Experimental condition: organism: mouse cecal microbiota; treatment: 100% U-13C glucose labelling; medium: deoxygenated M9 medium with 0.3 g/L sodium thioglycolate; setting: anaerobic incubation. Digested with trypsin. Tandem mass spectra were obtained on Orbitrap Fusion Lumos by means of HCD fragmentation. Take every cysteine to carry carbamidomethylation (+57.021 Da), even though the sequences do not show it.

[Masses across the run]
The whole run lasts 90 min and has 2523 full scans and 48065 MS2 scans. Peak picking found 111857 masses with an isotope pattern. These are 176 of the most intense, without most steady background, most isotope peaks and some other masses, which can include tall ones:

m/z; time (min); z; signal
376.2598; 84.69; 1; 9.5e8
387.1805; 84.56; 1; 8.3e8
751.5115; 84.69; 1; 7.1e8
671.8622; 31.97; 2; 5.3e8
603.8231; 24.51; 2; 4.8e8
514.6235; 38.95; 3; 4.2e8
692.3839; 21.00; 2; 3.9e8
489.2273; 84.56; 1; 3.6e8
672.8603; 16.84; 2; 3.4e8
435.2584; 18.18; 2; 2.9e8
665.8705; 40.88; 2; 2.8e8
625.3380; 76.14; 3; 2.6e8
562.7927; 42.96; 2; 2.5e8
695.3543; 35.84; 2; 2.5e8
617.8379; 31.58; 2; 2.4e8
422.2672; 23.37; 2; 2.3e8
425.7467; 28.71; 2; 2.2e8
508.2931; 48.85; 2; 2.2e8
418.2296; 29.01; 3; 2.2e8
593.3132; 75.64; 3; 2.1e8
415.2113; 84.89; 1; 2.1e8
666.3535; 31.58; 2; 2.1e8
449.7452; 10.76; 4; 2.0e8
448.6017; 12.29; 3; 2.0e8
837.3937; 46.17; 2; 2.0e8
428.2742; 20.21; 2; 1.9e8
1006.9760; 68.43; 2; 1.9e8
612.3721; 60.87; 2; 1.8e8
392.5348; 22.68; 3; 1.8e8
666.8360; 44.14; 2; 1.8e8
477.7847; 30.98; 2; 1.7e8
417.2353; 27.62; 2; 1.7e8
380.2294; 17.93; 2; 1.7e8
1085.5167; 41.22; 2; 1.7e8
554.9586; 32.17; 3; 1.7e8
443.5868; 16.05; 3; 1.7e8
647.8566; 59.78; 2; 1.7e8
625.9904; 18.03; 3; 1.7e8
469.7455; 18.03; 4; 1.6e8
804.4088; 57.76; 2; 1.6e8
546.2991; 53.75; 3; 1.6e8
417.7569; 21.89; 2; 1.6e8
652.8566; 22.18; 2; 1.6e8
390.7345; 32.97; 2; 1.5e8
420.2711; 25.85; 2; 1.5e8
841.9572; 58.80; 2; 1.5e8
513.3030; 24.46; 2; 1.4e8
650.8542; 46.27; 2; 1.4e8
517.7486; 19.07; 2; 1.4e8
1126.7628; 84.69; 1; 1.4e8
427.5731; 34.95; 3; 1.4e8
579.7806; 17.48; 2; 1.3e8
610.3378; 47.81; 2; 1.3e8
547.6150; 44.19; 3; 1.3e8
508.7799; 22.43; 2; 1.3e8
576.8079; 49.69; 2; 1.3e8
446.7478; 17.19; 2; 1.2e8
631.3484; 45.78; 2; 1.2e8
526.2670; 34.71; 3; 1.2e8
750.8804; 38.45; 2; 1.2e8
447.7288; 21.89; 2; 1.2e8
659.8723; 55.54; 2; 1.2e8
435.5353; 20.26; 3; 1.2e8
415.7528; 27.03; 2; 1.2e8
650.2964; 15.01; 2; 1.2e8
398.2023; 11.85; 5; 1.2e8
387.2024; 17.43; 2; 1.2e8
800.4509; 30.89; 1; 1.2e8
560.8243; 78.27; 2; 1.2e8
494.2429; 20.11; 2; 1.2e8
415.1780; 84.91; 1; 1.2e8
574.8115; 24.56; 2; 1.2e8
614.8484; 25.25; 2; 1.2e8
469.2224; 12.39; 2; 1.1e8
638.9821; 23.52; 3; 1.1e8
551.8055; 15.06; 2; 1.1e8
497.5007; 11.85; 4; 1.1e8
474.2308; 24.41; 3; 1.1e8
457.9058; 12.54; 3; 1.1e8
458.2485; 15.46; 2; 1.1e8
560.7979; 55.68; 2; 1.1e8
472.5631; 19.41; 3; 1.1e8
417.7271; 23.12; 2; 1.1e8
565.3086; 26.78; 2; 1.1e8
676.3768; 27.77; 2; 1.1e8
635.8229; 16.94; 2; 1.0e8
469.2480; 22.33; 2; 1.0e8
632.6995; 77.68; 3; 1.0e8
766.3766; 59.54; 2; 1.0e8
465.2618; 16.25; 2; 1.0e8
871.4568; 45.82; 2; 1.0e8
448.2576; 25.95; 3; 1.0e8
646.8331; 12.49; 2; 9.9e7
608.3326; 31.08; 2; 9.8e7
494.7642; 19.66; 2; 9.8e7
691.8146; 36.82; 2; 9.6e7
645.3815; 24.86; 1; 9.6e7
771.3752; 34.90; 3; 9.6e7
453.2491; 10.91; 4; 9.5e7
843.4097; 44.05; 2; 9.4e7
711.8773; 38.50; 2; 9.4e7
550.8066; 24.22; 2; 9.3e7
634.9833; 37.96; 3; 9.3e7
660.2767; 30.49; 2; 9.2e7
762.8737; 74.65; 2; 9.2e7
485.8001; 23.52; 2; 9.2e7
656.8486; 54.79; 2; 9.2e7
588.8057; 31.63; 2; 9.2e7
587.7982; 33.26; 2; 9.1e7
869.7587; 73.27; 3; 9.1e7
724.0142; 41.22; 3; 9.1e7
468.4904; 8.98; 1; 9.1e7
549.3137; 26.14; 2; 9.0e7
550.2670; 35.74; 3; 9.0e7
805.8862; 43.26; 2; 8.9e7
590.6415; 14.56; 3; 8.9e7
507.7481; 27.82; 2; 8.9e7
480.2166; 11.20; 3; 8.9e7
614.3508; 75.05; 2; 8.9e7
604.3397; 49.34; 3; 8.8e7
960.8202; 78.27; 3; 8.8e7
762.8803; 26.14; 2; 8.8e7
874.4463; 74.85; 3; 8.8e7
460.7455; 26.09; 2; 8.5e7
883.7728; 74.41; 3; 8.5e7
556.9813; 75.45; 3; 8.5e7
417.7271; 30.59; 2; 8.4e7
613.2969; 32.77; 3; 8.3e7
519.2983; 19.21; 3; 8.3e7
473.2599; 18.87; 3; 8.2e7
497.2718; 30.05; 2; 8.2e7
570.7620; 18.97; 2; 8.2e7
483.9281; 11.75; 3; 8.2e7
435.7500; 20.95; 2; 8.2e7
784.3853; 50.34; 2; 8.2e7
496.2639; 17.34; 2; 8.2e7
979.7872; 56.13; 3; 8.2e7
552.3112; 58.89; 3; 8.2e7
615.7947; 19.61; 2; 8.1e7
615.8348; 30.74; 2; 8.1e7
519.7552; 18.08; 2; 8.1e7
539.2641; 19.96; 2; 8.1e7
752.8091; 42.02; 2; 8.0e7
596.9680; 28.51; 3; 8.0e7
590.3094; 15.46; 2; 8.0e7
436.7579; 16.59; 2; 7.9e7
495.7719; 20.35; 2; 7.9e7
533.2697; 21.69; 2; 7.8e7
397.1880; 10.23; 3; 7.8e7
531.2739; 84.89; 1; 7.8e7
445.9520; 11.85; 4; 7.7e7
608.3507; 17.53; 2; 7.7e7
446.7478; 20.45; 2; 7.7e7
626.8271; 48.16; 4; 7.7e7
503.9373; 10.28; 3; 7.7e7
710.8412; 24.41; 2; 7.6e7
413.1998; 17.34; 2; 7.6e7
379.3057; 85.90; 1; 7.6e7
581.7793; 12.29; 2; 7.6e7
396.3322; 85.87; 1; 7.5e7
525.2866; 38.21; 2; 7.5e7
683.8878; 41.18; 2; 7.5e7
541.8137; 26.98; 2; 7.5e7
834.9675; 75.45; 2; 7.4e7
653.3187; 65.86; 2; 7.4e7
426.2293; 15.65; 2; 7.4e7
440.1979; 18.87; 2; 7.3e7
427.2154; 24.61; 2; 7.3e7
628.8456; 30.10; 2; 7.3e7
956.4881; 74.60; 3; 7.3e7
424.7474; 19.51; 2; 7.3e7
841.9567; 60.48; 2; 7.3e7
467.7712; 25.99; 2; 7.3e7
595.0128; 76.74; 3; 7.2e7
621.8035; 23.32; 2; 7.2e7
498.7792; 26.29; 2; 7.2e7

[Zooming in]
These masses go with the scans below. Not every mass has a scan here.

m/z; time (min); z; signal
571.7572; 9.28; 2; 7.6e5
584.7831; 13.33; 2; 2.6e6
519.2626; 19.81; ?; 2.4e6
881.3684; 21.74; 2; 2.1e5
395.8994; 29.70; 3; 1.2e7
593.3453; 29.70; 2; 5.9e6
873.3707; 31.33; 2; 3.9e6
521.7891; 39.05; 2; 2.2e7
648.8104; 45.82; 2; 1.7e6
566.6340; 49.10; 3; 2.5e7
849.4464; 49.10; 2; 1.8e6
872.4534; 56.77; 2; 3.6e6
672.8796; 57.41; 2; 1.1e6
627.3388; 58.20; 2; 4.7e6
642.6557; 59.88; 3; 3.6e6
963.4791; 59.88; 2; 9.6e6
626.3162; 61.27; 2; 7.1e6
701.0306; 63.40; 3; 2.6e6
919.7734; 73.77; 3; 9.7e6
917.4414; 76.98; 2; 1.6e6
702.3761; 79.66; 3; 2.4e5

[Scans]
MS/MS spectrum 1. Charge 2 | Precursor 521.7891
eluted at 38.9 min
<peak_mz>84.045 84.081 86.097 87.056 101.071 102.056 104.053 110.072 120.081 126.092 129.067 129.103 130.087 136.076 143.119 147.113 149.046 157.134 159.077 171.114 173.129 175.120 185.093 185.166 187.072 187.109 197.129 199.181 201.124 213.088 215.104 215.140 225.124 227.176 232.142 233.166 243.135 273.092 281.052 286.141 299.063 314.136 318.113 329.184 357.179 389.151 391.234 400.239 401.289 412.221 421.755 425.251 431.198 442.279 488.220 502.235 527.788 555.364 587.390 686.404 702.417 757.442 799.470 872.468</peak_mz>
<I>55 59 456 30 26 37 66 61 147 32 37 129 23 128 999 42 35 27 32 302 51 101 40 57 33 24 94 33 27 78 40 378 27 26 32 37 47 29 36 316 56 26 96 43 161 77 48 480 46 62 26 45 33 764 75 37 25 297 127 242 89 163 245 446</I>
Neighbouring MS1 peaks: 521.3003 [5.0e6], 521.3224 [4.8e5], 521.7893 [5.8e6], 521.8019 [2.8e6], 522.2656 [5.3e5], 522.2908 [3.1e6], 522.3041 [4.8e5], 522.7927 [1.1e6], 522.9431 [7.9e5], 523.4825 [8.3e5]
Putative IDs:
- AVDAMIPIGR (confidence 0.99)
Marked peaks:
imm(L/I): 86.097
imm(M): 104.053
a2: 143.119
internal DA-CO: 159.077
b2: 171.114
y1: 175.120
internal DA: 187.072
internal VD-CO: 187.109
internal VD: 215.104
y2: 232.142
b3: 286.141
internal DAM: 318.113
a4: 329.184
b4: 357.179
y4-NH3: 425.251
internal DAMI: 431.198
y4: 442.279
b5: 488.220
y5: 555.364
y6: 686.404
y7: 757.442
y8: 872.468
Probable second peptide in the scan: EIPDSVILR, charge 2, m/z 521.30; its peaks: b2 243.135, y3 401.289, y5 587.390, y6 702.417, y7 799.470

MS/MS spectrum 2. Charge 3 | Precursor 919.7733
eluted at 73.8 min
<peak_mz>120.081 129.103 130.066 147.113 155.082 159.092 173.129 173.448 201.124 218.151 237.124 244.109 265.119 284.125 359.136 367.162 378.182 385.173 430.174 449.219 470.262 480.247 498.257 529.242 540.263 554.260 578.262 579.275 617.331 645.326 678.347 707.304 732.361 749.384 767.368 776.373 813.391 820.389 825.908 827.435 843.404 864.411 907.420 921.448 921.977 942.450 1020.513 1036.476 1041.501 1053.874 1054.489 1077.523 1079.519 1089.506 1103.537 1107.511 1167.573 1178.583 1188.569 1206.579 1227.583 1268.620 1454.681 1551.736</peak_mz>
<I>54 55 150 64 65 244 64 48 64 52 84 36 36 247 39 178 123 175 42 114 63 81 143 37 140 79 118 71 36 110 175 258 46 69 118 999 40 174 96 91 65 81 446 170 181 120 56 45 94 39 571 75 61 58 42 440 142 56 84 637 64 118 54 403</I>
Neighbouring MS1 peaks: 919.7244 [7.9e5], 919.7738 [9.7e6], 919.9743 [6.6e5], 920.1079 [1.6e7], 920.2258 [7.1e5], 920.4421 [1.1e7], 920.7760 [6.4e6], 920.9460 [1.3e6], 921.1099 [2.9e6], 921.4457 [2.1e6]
Putative IDs:
- TYDKAVADGWVPGETLFSIEEACAK (confidence 0.99)
Marked peaks:
imm(F): 120.081
y1-H2O: 129.103
y1: 147.113
internal PG: 155.082
imm(W): 159.092
y2-NH3: 201.124
y2: 218.151
a2: 237.124
internal GW: 244.109
b2: 265.119
internal PGE: 284.125
internal DGW: 359.136
y3: 378.182
internal PGET: 385.173
internal ADGW: 430.174
y4: 449.219
internal PGETL: 498.257
b10++: 554.260
y5: 578.262
b5: 579.275
internal PGETLF: 645.326
b6: 678.347
y6: 707.304
b7-NH3: 732.361
b7: 749.384
y14-H2O++: 767.368
y14++: 776.373
y7: 820.389
y15++: 825.908
b8: 864.411
y8: 907.420
y9-H2O: 1036.476
y9: 1054.489
a10: 1079.519
b10-H2O: 1089.506
b10: 1107.511
y10: 1167.573
a11: 1178.583
b11-H2O: 1188.569
b11: 1206.579
y11: 1268.620
y13: 1454.681
y14: 1551.736

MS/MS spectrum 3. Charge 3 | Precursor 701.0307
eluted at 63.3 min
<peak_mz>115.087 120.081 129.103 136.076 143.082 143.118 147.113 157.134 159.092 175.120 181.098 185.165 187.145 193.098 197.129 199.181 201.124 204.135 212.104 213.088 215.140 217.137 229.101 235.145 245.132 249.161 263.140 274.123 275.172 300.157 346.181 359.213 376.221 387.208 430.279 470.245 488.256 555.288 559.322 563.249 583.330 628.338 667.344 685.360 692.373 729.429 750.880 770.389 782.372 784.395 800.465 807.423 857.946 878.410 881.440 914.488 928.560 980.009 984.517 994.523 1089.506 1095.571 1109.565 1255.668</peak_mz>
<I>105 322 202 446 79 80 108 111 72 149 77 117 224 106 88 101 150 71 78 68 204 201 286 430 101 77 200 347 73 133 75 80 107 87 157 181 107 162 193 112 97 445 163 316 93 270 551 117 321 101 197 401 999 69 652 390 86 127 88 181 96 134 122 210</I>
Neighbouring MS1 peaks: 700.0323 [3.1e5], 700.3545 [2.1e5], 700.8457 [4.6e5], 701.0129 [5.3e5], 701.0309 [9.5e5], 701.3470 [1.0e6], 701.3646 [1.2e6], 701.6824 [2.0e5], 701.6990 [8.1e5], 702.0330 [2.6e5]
Putative IDs:
- AAMLTIMNPDDKAGLEAALR (confidence 0.75)
- none of these (confidence 0.25)
Marked peaks:
a2: 115.087
b2: 143.082
y1: 175.120
internal LT-CO: 187.145
internal LT-H2O: 197.129
internal NP: 212.104
internal PD: 213.088
internal LT: 215.140
internal ML-CO: 217.137
internal ML: 245.132
b3: 274.123
internal GLE: 300.157
internal MLT: 346.181
a4: 359.213
b4: 387.208
y4: 430.279
b5-H2O: 470.245
b5: 488.256
y5: 559.322
b6-H2O: 583.330
y12++: 628.338
y13++: 685.360
y7: 729.429
y14++: 750.880
y8: 800.465
y15++: 807.423
y16++: 857.946
y17++: 914.488
y9: 928.560
y18++: 980.009
y12: 1255.668

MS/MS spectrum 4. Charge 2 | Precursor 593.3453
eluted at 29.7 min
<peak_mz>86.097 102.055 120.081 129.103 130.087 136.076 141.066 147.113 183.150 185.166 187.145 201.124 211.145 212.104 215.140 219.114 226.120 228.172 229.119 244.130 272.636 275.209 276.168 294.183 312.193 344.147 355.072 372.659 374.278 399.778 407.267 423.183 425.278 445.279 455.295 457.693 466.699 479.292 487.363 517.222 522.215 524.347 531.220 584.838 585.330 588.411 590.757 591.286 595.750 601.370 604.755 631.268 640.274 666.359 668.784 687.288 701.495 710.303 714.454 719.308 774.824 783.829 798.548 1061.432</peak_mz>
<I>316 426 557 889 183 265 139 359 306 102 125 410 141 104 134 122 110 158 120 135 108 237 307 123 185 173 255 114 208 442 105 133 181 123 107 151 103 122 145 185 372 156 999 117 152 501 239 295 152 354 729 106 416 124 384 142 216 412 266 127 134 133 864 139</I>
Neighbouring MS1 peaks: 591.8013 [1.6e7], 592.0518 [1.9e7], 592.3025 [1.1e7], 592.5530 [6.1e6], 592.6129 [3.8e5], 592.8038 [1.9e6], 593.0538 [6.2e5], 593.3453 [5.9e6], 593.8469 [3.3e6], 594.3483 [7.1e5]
Putative IDs:
- DLDKLGVGLQK (confidence 0.99)
Marked peaks:
imm(L/I): 86.097
y1-H2O: 129.103
y1-NH3: 130.087
y1: 147.113
a2: 201.124
b2: 229.119
b3: 344.147
y4: 445.279
y9++: 479.292
precursor-NH3++: 584.838
b5: 585.330
y6: 601.370
y7: 714.454
Probable second peptide in the scan: YRDHDGTSEFAGTEPLTIVKK, charge 4, m/z 591.80; its peaks: y2 275.209, y3 374.278, y4 487.363, y5 588.411, b5 687.288, y6 701.495, y7 798.548, b9 1061.432

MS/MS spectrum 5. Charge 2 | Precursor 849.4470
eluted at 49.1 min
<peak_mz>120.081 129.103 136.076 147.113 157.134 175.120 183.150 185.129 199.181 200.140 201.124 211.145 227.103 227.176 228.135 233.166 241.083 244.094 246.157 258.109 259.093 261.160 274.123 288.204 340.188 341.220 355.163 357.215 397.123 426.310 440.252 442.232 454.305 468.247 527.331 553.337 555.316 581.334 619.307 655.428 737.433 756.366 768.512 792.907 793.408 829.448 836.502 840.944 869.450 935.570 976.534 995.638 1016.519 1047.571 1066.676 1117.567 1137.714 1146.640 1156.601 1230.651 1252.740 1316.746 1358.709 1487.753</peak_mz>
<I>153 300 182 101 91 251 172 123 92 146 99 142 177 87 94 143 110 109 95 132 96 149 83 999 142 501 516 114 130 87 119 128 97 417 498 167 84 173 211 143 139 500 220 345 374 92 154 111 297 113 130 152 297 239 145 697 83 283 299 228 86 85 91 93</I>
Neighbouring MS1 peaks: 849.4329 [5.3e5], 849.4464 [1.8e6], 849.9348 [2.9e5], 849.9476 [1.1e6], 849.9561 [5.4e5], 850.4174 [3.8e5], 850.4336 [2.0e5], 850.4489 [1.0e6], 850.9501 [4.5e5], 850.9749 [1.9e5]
Putative IDs:
- LPEQITFIHSEDLR (confidence 0.99)
Marked peaks:
imm(F): 120.081
y1: 175.120
a2: 183.150
b2: 211.145
internal PE: 227.103
internal FI-CO: 233.166
internal EQ: 258.109
internal FI: 261.160
y2: 288.204
b3: 340.188
internal PEQ: 355.163
a4: 440.252
b4: 468.247
a5: 553.337
b5: 581.334
y5: 619.307
y6: 756.366
y13++: 792.907
y13++ isotope: 793.408
b7: 829.448
precursor-NH3++: 840.944
y7: 869.450
y8: 1016.519
y9: 1117.567
y10: 1230.651
y11: 1358.709
y12: 1487.753

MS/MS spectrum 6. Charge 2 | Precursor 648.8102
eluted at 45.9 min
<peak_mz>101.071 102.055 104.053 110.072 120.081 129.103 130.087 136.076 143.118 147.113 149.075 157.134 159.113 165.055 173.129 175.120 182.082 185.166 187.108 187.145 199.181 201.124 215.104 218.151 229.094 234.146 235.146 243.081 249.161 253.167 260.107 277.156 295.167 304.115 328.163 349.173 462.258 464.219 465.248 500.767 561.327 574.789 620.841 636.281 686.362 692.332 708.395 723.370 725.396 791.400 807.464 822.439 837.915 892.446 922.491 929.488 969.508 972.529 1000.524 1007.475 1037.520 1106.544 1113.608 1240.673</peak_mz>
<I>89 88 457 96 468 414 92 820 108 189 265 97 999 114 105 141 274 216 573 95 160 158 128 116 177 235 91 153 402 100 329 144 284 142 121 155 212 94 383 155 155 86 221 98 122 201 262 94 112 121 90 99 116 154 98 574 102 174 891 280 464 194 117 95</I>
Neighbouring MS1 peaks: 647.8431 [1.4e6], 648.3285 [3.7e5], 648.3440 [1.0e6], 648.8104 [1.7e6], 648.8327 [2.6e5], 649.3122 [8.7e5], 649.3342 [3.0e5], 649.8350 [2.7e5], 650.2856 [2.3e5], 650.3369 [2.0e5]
Putative IDs:
- MQDDVFVLDSK (confidence 0.99)
Marked peaks:
imm(Q): 101.071
imm(M): 104.053
imm(F): 120.081
y1-H2O: 129.103
y1-NH3: 130.087
y1: 147.113
y2: 234.146
b2-NH3: 243.081
b2: 260.107
y3: 349.173
y4: 462.258
y5: 561.327
y6: 708.395
y7: 807.464
y8: 922.491
y9: 1037.520

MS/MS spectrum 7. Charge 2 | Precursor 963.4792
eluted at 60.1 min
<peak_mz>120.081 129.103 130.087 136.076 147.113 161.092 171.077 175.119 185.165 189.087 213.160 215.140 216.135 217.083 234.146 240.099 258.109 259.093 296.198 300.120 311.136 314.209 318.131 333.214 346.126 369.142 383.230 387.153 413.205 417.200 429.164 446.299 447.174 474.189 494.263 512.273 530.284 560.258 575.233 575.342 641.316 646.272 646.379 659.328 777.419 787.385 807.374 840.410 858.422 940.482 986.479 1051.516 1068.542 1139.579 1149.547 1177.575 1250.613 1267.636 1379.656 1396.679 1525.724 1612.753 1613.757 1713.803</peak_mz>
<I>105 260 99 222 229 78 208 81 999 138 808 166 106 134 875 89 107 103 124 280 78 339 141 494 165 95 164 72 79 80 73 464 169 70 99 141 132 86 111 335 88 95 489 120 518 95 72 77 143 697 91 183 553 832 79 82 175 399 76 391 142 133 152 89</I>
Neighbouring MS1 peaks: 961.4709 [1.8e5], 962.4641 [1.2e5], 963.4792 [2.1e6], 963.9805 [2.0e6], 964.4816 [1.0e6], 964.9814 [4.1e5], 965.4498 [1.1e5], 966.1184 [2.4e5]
Putative IDs:
- VLTSEEQAQYMAELVSK (confidence 0.99)
Marked peaks:
y1-H2O: 129.103
y1-NH3: 130.087
imm(Y): 136.076
y1: 147.113
internal TS-CO: 161.092
internal TS-H2O: 171.077
a2: 185.165
internal TS: 189.087
b2: 213.160
internal LT: 215.140
y2-H2O: 216.135
internal SE: 217.083
y2: 234.146
internal EQ-H2O: 240.099
internal EQ: 258.109
internal EE: 259.093
b3-H2O: 296.198
internal TSE-H2O: 300.120
b3: 314.209
internal TSE: 318.131
y3: 333.214
internal SEE: 346.126
internal EEQ-H2O: 369.142
b4-H2O: 383.230
internal EEQ: 387.153
y4: 446.299
internal TSEE: 447.174
b5-H2O: 512.273
b5: 530.284
y5: 575.342
b6-H2O: 641.316
y6: 646.379
b6: 659.328
y7: 777.419
b7: 787.385
b8-H2O: 840.410
b8: 858.422
y8: 940.482
b9: 986.479
y9-NH3: 1051.516
y9: 1068.542
y10: 1139.579
b10: 1149.547
y11-NH3: 1250.613
y11: 1267.636
y12-NH3: 1379.656
y12: 1396.679
y13: 1525.724
y14: 1612.753
y14 isotope: 1613.757
y15: 1713.803

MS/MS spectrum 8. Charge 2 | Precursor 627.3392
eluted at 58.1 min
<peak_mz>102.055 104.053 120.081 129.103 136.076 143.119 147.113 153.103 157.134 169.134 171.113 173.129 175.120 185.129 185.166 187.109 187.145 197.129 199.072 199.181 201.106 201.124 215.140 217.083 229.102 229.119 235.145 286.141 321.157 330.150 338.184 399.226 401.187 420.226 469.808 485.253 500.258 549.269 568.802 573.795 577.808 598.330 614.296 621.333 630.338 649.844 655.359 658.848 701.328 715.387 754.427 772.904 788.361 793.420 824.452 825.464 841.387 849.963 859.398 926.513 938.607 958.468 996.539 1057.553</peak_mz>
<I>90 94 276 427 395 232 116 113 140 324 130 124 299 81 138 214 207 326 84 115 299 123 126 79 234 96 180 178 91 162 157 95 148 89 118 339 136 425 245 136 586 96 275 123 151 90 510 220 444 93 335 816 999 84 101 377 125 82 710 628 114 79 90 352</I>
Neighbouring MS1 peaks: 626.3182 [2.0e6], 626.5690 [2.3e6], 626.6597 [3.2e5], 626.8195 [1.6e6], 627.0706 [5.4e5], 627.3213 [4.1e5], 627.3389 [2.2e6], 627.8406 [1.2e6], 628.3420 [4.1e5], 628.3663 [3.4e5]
Putative IDs:
- VPMTAVGFLYR (confidence 0.99)
Marked peaks:
imm(M): 104.053
imm(F): 120.081
imm(Y): 136.076
a2: 169.134
y1: 175.120
b2: 197.129
y2-NH3: 321.157
internal PMT: 330.150
y2: 338.184
internal PMTA: 401.187
b5: 500.258
y10-H2O++: 568.802
y10++: 577.808
y5: 655.359
y6: 754.427
y7: 825.464
y8: 926.513
y9: 1057.553
Probable second peptide in the scan: KAGYEPGKDVTIGLDVASSEFYR, charge 4, m/z 626.32; its peaks: b4 420.226, y3 485.253, b5 549.269, y4 614.296, y5 701.328, y6 788.361, y7 859.398, y8 958.468

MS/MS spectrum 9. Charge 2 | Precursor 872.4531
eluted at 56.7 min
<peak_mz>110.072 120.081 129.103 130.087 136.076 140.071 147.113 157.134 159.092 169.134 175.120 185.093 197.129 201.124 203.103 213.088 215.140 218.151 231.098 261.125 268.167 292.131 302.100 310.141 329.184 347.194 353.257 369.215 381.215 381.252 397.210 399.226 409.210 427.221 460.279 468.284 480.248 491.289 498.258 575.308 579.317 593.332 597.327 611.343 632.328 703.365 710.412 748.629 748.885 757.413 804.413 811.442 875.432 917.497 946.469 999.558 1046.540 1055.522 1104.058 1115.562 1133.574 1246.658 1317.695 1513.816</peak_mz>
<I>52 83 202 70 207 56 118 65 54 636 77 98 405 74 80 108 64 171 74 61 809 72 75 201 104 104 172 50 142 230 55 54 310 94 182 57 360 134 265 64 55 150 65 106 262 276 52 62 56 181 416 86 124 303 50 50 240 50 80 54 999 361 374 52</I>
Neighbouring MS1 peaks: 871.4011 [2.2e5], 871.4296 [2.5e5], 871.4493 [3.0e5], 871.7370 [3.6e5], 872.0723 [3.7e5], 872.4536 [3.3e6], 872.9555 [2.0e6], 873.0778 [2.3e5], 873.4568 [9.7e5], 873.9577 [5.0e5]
Putative IDs:
- ETPVAISELTAGDIEAK (confidence 0.99)
Marked peaks:
y1-H2O: 129.103
y1-NH3: 130.087
y1: 147.113
internal PV-CO: 169.134
internal PV: 197.129
y2-NH3: 201.124
a2: 203.103
b2-H2O: 213.088
internal LT: 215.140
y2: 218.151
b2: 231.098
internal PVA: 268.167
b3-H2O: 310.141
y3-H2O: 329.184
y3: 347.194
internal TPVA: 369.215
internal PVAI: 381.252
a4: 399.226
b4-H2O: 409.210
b4: 427.221
y4: 460.279
internal PVAIS: 468.284
b5-H2O: 480.248
b5: 498.258
y5: 575.308
b6-H2O: 593.332
internal PVAISE: 597.327
b6: 611.343
y6: 632.328
y7: 703.365
y15++: 757.413
y8: 804.413
y9: 917.497
y10: 1046.540
y11-H2O: 1115.562
y11: 1133.574
y12: 1246.658
y13: 1317.695
y15: 1513.816

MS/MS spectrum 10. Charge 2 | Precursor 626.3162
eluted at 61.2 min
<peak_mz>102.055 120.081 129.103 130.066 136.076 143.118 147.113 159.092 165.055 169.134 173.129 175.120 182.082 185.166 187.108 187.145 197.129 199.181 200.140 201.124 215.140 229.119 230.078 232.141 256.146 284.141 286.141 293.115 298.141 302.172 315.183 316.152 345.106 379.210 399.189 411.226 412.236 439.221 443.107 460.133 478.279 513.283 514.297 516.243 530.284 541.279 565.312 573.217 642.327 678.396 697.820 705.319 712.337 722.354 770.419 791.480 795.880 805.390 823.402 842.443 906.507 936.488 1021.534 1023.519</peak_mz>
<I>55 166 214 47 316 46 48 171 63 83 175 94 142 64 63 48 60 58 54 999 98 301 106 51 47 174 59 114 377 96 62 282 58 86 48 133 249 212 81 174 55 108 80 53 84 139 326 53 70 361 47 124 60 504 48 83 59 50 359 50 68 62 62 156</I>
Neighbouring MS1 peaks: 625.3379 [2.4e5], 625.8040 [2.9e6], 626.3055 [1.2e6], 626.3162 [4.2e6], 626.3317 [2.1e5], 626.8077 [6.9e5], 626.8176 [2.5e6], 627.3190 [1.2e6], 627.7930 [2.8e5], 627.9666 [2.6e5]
Putative IDs:
- DLSITPWKEY (confidence 0.99)
Marked peaks:
imm(E): 102.055
imm(Y): 136.076
imm(W): 159.092
y1: 182.082
internal IT-CO: 187.145
internal IT-H2O: 197.129
a2: 201.124
internal IT: 215.140
b2: 229.119
internal PW-CO: 256.146
internal PW: 284.141
y2-H2O: 293.115
b3-H2O: 298.141
internal SIT: 302.172
internal WK: 315.183
b3: 316.152
b4-H2O: 411.226
internal PWK: 412.236
y3: 439.221
internal TPWK: 513.283
b5: 530.284
internal PWKE: 541.279
y5: 722.354
y6-H2O: 805.390
y6: 823.402
y7: 936.488
y8: 1023.519

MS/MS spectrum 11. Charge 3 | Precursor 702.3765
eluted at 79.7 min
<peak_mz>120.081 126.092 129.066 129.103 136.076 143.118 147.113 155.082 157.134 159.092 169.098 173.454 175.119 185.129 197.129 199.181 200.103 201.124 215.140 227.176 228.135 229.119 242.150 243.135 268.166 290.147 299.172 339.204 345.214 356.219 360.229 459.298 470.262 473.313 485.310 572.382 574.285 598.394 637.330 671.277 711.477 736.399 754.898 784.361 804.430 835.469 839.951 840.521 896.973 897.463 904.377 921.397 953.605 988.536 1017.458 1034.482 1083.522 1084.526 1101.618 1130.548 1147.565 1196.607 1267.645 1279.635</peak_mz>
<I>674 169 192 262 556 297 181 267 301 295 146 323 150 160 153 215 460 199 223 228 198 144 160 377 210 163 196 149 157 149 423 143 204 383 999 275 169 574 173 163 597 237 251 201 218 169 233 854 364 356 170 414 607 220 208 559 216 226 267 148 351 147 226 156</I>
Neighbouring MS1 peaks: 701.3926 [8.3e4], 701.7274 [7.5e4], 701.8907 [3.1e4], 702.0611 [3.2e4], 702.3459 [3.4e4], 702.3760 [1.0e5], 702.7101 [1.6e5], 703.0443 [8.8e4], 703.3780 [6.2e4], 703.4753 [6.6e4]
Putative IDs:
- GAALNAVQIALWLLEHDDR (confidence 0.99)
Marked peaks:
b2: 129.066
imm(W): 159.092
y1: 175.119
b3: 200.103
y2: 290.147
y5: 671.277
y12++: 754.898
y6: 784.361
y13++: 804.430
y14++: 839.951
y15++: 896.973
y8: 1083.522
y8 isotope: 1084.526
y9: 1196.607
y10: 1267.645

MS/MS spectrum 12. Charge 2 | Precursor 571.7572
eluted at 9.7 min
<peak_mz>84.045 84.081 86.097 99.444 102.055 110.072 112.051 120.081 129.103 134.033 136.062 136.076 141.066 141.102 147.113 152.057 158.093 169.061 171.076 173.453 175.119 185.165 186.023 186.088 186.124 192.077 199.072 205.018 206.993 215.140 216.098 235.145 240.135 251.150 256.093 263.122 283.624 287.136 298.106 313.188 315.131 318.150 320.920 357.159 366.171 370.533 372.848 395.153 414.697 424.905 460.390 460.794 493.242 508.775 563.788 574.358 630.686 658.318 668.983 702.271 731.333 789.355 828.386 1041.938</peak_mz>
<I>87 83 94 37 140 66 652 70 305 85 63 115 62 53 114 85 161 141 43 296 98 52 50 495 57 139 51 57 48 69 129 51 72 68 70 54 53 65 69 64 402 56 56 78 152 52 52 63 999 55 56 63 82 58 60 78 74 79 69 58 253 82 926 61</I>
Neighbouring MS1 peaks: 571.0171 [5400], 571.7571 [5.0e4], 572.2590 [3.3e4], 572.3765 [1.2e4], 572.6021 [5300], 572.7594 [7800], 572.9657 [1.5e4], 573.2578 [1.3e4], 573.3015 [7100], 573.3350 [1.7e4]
Putative IDs:
- NAEPPDDASAR (confidence 0.90)
Marked peaks:
imm(E-H2O): 84.045
imm(E): 102.055
a2: 158.093
b2-NH3: 169.061
y1: 175.119
b2: 186.088
a3: 287.136
b3-NH3: 298.106
b3: 315.131
y7++: 366.171
b4-NH3: 395.153
y8++: 414.697
y7: 731.333
y8: 828.386

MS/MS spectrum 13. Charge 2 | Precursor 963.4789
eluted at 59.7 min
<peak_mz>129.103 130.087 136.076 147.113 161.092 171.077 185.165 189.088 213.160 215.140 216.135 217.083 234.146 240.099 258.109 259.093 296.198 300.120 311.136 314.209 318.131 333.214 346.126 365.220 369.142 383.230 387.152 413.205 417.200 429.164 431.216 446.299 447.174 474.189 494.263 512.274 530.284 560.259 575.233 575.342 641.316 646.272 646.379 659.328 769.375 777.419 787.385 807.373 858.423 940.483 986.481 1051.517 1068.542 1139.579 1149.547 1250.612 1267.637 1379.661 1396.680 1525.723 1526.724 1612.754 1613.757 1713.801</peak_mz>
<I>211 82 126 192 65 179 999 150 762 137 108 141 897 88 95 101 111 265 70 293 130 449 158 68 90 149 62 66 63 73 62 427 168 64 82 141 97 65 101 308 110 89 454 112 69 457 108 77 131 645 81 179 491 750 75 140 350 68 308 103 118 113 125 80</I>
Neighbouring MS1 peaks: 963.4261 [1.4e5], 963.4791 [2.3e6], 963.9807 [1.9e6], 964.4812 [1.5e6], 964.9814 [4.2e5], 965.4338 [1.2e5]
The same precursor as scan 7 and at about the same time. Shared peaks include that scan's y8, y9, y10, y11, y12, y13, y14 and y15.
Putative IDs:
- VLTSEEQAQYMAELVSK (confidence 0.99)
Marked peaks:
y1-H2O: 129.103
y1-NH3: 130.087
imm(Y): 136.076
y1: 147.113
internal TS-CO: 161.092
internal TS-H2O: 171.077
a2: 185.165
internal TS: 189.088
b2: 213.160
internal LT: 215.140
y2-H2O: 216.135
internal SE: 217.083
y2: 234.146
internal EQ-H2O: 240.099
internal EQ: 258.109
internal EE: 259.093
b3-H2O: 296.198
internal TSE-H2O: 300.120
b3: 314.209
internal TSE: 318.131
y3: 333.214
internal SEE: 346.126
internal EEQ-H2O: 369.142
b4-H2O: 383.230
internal EEQ: 387.152
internal LTSE: 431.216
y4: 446.299
internal TSEE: 447.174
b5-H2O: 512.274
b5: 530.284
y5: 575.342
b6-H2O: 641.316
y6: 646.379
b6: 659.328
b7-H2O: 769.375
y7: 777.419
b7: 787.385
b8: 858.423
y8: 940.483
b9: 986.481
y9-NH3: 1051.517
y9: 1068.542
y10: 1139.579
b10: 1149.547
y11-NH3: 1250.612
y11: 1267.637
y12-NH3: 1379.661
y12: 1396.680
y13: 1525.723
y13 isotope: 1526.724
y14: 1612.754
y14 isotope: 1613.757
y15: 1713.801

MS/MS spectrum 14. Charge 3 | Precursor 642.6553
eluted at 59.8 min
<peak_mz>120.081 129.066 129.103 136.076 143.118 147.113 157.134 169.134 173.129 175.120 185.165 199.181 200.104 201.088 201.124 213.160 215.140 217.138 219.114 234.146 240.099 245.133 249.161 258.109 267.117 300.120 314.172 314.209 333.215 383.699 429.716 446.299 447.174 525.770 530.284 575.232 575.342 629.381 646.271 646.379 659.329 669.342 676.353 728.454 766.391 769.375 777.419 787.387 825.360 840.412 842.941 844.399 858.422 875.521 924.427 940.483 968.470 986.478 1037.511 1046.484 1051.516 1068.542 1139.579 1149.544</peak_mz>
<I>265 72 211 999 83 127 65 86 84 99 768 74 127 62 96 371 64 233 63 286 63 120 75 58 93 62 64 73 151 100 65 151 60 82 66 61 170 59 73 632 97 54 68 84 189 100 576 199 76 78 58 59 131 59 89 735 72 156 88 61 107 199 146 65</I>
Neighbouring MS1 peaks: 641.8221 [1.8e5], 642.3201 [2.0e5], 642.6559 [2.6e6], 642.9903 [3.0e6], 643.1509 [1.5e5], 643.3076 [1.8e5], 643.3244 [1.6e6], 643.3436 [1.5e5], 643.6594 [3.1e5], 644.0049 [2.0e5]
The same neutral mass as scan 7, in a different charge state and at about the same time. The peaks in common include scan 7's y3, y4, y5, y6, y7, y8, y9 and y10.
Putative IDs:
- VLTSEEQAQYMAELVSK (confidence 0.99)
Marked peaks:
y1-H2O: 129.103
imm(Y): 136.076
y1: 147.113
a2: 185.165
internal QA: 200.104
internal AE: 201.088
b2: 213.160
y4-NH3++: 215.140
y2: 234.146
internal EQ-H2O: 240.099
internal EQ: 258.109
internal AEL: 314.172
b3: 314.209
y3: 333.215
y4: 446.299
internal TSEE: 447.174
y9-H2O++: 525.770
b5: 530.284
y5: 575.342
y6: 646.379
b6: 659.329
b7-H2O: 769.375
y7: 777.419
b7: 787.387
b8-H2O: 840.412
b8: 858.422
y8: 940.483
b9-H2O: 968.470
b9: 986.478
y9-NH3: 1051.516
y9: 1068.542
y10: 1139.579
b10: 1149.544

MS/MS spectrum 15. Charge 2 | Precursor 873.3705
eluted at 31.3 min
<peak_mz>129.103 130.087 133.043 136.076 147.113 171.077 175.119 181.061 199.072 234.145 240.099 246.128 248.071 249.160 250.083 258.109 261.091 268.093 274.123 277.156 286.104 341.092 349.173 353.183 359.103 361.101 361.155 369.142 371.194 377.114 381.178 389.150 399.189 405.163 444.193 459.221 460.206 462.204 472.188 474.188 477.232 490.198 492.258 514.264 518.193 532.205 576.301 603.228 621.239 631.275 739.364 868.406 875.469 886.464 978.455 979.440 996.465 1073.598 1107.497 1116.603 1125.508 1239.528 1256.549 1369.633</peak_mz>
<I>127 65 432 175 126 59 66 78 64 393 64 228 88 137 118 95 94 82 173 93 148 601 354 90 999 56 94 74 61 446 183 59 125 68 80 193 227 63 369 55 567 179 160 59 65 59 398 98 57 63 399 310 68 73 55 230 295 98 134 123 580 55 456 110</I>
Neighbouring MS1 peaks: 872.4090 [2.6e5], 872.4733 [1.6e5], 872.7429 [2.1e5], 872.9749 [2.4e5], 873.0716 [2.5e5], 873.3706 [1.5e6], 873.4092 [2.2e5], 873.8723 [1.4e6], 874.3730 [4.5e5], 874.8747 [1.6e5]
Putative IDs:
- ESCLMEQEYVQDSK (confidence 0.99)
Marked peaks:
y1-H2O: 129.103
y1-NH3: 130.087
imm(C(cam)): 133.043
imm(Y): 136.076
y1: 147.113
b2-H2O: 199.072
y2: 234.145
internal EQ-H2O: 240.099
internal CL-CO: 246.128
internal SC: 248.071
internal EQ: 258.109
internal ME: 261.091
internal CL: 274.123
y3: 349.173
b3-H2O: 359.103
internal SCL: 361.155
b3: 377.114
internal MEQ: 389.150
internal CLM: 405.163
y4-H2O: 459.221
y4-NH3: 460.206
a4: 462.204
b4-H2O: 472.188
y4: 477.232
b4: 490.198
internal MEQE: 518.193
y5: 576.301
b5-H2O: 603.228
b5: 621.239
y6: 739.364
y7: 868.406
y8-H2O: 978.455
y8-NH3: 979.440
y8: 996.465
y9-H2O: 1107.497
y9: 1125.508
y10-NH3: 1239.528
y10: 1256.549
y11: 1369.633

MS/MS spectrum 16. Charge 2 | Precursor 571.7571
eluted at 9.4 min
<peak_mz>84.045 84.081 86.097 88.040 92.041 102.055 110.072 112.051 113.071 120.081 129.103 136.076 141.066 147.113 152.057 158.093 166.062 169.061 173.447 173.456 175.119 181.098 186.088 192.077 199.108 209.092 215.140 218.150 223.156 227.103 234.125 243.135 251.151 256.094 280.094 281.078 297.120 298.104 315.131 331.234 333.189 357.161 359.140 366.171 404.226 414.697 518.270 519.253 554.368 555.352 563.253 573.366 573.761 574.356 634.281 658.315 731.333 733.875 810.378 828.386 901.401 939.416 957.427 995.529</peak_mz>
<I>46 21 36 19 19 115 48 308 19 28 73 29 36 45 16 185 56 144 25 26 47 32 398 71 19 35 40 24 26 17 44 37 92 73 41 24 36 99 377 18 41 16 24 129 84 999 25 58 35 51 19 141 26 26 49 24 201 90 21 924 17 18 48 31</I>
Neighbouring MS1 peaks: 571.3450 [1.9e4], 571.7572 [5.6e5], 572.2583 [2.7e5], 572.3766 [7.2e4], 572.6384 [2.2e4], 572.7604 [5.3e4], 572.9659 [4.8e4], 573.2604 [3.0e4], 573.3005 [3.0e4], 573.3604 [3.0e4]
Same precursor as scan 12 and at about the same time. Shared peaks include that scan's b2, b3, y1, y7, y7++, y8 and y8++.
Putative IDs:
- NAEPPDDASAR (confidence 0.99)
Marked peaks:
imm(E-H2O): 84.045
imm(D): 88.040
imm(E): 102.055
a2: 158.093
b2-NH3: 169.061
y1: 175.119
b2: 186.088
internal EP-CO: 199.108
internal EP-H2O: 209.092
internal EP: 227.103
b3-H2O: 297.120
b3-NH3: 298.104
b3: 315.131
y3: 333.189
y7++: 366.171
y4: 404.226
y8++: 414.697
y5: 519.253
y6: 634.281
y7: 731.333
y8-H2O: 810.378
y8: 828.386
y9-H2O: 939.416
y9: 957.427

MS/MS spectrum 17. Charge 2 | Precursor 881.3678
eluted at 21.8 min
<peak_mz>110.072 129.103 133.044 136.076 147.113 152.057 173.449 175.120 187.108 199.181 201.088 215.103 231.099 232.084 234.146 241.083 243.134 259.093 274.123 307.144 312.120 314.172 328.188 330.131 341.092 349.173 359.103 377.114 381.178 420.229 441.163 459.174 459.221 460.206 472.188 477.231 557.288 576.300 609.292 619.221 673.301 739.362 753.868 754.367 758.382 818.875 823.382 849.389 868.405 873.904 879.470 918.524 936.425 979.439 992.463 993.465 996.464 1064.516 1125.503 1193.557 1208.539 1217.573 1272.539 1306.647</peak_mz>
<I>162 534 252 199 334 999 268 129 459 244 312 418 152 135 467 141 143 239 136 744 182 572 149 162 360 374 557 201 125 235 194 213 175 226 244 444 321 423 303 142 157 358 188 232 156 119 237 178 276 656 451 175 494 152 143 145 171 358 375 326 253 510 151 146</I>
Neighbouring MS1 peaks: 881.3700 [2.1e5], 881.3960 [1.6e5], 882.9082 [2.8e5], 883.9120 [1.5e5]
Against scan 15, the neutral mass is about 15.99 Da heavier. The peaks in common include scan 15's y2, y3, y4, y5, y6, y7, y8 and y9. Shifted by that mass: that scan's y10 to 1272.539.
Putative IDs:
- ESCLM(+15.99)EQEYVQDSK (confidence 0.99)
Marked peaks:
y1-H2O: 129.103
imm(C(cam)): 133.044
imm(Y): 136.076
y1: 147.113
y2: 234.146
y3: 349.173
b3-H2O: 359.103
b3: 377.114
y4-H2O: 459.221
y4-NH3: 460.206
b4-H2O: 472.188
y4: 477.231
y5: 576.300
b5-H2O: 619.221
y6: 739.362
y7: 868.405
y8-NH3: 979.439
y8: 996.464
y9: 1125.503
y10-CH4SO: 1208.539
y10: 1272.539

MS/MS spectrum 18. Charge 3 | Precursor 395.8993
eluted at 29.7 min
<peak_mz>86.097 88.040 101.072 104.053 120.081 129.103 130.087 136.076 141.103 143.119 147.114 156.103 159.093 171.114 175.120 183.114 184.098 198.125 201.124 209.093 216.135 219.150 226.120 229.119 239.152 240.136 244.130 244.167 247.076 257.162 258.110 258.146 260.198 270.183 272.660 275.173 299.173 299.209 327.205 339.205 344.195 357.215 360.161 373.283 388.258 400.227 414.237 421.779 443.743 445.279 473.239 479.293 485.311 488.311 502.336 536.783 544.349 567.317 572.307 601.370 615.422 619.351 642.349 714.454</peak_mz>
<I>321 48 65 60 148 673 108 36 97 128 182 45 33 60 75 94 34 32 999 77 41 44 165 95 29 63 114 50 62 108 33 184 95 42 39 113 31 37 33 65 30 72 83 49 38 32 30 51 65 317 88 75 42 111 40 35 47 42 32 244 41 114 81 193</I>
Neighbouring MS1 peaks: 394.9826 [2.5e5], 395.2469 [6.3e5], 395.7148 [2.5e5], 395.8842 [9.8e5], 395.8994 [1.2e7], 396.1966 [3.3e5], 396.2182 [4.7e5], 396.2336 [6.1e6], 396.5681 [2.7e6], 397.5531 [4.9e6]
Same neutral mass as scan 4, in a different charge state and at about the same time. Recurring here: scan 4's b2, y1, y4, y6, y7 and y9++.
Putative IDs:
- DLDKLGVGLQK (confidence 0.99)
Marked peaks:
imm(L/I): 86.097
a1: 88.040
imm(Q): 101.072
y1-H2O: 129.103
y1-NH3: 130.087
internal LG-CO: 143.119
y1: 147.114
internal LG: 171.114
a2: 201.124
internal DK-CO: 216.135
b2: 229.119
internal DK: 244.130
y2-H2O: 257.162
y2-NH3: 258.146
internal LGV: 270.183
y2: 275.173
internal GLQ: 299.173
internal KLG: 299.209
internal LGVG: 327.205
internal LDK: 357.215
y3: 388.258
internal DKLG: 414.237
y8++: 421.779
y4: 445.279
y9++: 479.293
y5: 544.349
b5-H2O: 567.317
y6: 601.370
b6: 642.349
y7: 714.454

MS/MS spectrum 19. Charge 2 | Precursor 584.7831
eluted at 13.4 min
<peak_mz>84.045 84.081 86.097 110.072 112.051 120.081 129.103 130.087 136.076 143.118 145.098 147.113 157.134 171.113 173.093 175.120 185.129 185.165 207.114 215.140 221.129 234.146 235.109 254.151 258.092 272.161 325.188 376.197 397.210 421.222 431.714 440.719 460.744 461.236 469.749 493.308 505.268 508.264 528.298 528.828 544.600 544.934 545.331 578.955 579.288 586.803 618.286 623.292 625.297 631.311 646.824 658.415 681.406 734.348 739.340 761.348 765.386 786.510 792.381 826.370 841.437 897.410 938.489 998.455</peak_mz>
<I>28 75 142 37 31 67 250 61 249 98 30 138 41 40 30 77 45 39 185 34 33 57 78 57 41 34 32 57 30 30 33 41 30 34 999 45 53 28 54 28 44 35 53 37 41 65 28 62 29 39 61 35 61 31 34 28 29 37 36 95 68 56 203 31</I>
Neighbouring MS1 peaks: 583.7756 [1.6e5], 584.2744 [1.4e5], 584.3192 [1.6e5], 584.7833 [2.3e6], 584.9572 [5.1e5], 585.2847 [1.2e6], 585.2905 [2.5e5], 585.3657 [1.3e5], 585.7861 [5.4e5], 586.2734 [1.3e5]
Putative IDs:
- GLTASNTYADR (confidence 0.99)
Marked peaks:
imm(L/I): 86.097
imm(Y): 136.076
a2: 143.118
b2: 171.113
y1: 175.120
b3-H2O: 254.151
b3: 272.161
b4-H2O: 325.188
y5: 625.297
y6: 739.340
y7: 826.370
y8: 897.410
y9: 998.455

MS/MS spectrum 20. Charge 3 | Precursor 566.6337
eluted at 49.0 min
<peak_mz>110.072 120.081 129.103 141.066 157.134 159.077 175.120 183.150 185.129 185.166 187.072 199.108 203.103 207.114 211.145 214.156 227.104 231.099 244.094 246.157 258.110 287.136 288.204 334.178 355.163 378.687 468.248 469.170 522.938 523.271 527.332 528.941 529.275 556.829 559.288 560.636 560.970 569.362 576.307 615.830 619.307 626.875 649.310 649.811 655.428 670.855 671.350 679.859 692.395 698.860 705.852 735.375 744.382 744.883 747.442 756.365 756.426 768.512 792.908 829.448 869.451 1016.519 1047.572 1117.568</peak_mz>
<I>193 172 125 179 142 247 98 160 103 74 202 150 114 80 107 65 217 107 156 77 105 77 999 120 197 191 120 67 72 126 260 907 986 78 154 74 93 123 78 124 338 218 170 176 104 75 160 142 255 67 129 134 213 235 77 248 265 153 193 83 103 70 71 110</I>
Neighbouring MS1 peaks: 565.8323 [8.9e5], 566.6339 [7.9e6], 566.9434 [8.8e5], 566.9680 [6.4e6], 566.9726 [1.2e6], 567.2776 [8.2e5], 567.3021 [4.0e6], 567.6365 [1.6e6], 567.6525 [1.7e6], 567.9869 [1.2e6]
Same neutral mass as scan 5, at another charge and at about the same time. The peaks in common include scan 5's y1, y2, y5, y6, y7, y8, y9 and y13++.
Putative IDs:
- LPEQITFIHSEDLR (confidence 0.99)
Marked peaks:
imm(H): 110.072
imm(F): 120.081
y1: 175.120
a2: 183.150
b2: 211.145
y2: 288.204
internal PEQ: 355.163
y6++: 378.687
b4: 468.248
internal HSED: 469.170
y13+++: 528.941
y13+++ isotope: 529.275
y9++: 559.288
precursor-H2O+++: 560.636
precursor-H2O+++ isotope: 560.970
y10++: 615.830
y5: 619.307
y11-H2O++: 670.855
y11-NH3++: 671.350
y11++: 679.859
b12++: 705.852
y12-H2O++: 735.375
y12++: 744.382
y12++ isotope: 744.883
y6: 756.365
y13++: 792.908
b7: 829.448
y7: 869.451
y8: 1016.519
y9: 1117.568

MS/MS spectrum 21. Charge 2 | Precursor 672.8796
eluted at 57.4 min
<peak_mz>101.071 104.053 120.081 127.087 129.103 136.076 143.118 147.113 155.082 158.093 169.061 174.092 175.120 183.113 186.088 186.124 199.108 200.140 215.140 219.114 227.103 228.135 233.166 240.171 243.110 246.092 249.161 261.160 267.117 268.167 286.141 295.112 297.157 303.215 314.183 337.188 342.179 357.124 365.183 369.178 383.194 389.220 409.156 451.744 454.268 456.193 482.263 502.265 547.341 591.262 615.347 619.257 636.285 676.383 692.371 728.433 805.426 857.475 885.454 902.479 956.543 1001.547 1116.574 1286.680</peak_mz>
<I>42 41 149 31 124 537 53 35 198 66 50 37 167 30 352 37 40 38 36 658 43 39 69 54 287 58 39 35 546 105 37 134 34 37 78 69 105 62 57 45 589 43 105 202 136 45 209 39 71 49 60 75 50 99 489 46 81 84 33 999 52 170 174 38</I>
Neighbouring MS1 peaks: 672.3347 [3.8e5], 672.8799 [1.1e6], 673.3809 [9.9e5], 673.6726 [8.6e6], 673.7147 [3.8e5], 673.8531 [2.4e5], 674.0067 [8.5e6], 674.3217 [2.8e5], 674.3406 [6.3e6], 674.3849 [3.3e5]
Putative IDs:
- LFQVEIITPER (confidence 0.90)
Marked peaks:
imm(Q): 101.071
imm(F): 120.081
y1-NH3: 158.093
y1: 175.120
a2: 233.166
b2: 261.160
b3: 389.220
y4: 502.265
y5: 615.347
y6: 728.433
y7: 857.475
y8: 956.543

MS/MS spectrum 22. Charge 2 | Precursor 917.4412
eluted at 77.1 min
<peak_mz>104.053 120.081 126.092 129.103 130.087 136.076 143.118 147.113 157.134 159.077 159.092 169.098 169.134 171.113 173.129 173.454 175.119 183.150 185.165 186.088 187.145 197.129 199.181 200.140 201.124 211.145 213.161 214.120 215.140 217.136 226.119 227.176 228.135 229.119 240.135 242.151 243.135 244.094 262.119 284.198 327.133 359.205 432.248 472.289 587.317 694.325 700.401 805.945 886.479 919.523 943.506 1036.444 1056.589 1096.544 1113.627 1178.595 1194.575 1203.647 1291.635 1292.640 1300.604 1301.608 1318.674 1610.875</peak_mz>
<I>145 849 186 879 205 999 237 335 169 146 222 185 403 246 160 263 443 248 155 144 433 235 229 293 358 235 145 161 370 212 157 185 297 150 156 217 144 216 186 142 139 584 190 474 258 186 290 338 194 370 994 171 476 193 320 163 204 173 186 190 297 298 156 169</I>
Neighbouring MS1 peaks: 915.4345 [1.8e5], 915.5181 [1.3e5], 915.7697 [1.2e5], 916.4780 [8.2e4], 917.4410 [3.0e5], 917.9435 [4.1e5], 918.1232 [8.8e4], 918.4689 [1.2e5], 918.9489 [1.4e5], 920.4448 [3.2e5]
Putative IDs:
- GTGEGNDFLGWLDLPSR (confidence 0.99)
Marked peaks:
imm(F): 120.081
b2: 159.077
imm(W): 159.092
y1: 175.119
internal GEG: 244.094
b4-H2O: 327.133
y3: 359.205
y4: 472.289
y5: 587.317
y6: 700.401
y7: 886.479
y8: 943.506
y9: 1056.589
y10: 1203.647
y11: 1318.674

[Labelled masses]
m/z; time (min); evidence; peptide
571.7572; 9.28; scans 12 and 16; NAEPPDDASAR
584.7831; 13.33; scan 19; GLTASNTYADR
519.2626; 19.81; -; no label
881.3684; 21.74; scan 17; ESCLM(+15.99)EQEYVQDSK
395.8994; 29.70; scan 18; DLDKLGVGLQK
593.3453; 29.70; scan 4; DLDKLGVGLQK
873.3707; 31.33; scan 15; ESCLMEQEYVQDSK
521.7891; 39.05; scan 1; AVDAMIPIGR
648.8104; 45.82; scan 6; MQDDVFVLDSK
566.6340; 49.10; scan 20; LPEQITFIHSEDLR
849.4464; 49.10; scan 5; LPEQITFIHSEDLR
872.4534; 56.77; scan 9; ETPVAISELTAGDIEAK
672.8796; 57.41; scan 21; LFQVEIITPER
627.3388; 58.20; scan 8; VPMTAVGFLYR
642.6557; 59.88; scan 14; VLTSEEQAQYMAELVSK
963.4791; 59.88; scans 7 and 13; VLTSEEQAQYMAELVSK
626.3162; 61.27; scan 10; DLSITPWKEY
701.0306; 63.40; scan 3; AAMLTIMNPDDKAGLEAALR (uncertain)
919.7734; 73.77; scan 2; TYDKAVADGWVPGETLFSIEEACAK
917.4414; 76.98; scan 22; GTGEGNDFLGWLDLPSR
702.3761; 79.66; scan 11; GAALNAVQIALWLLEHDDR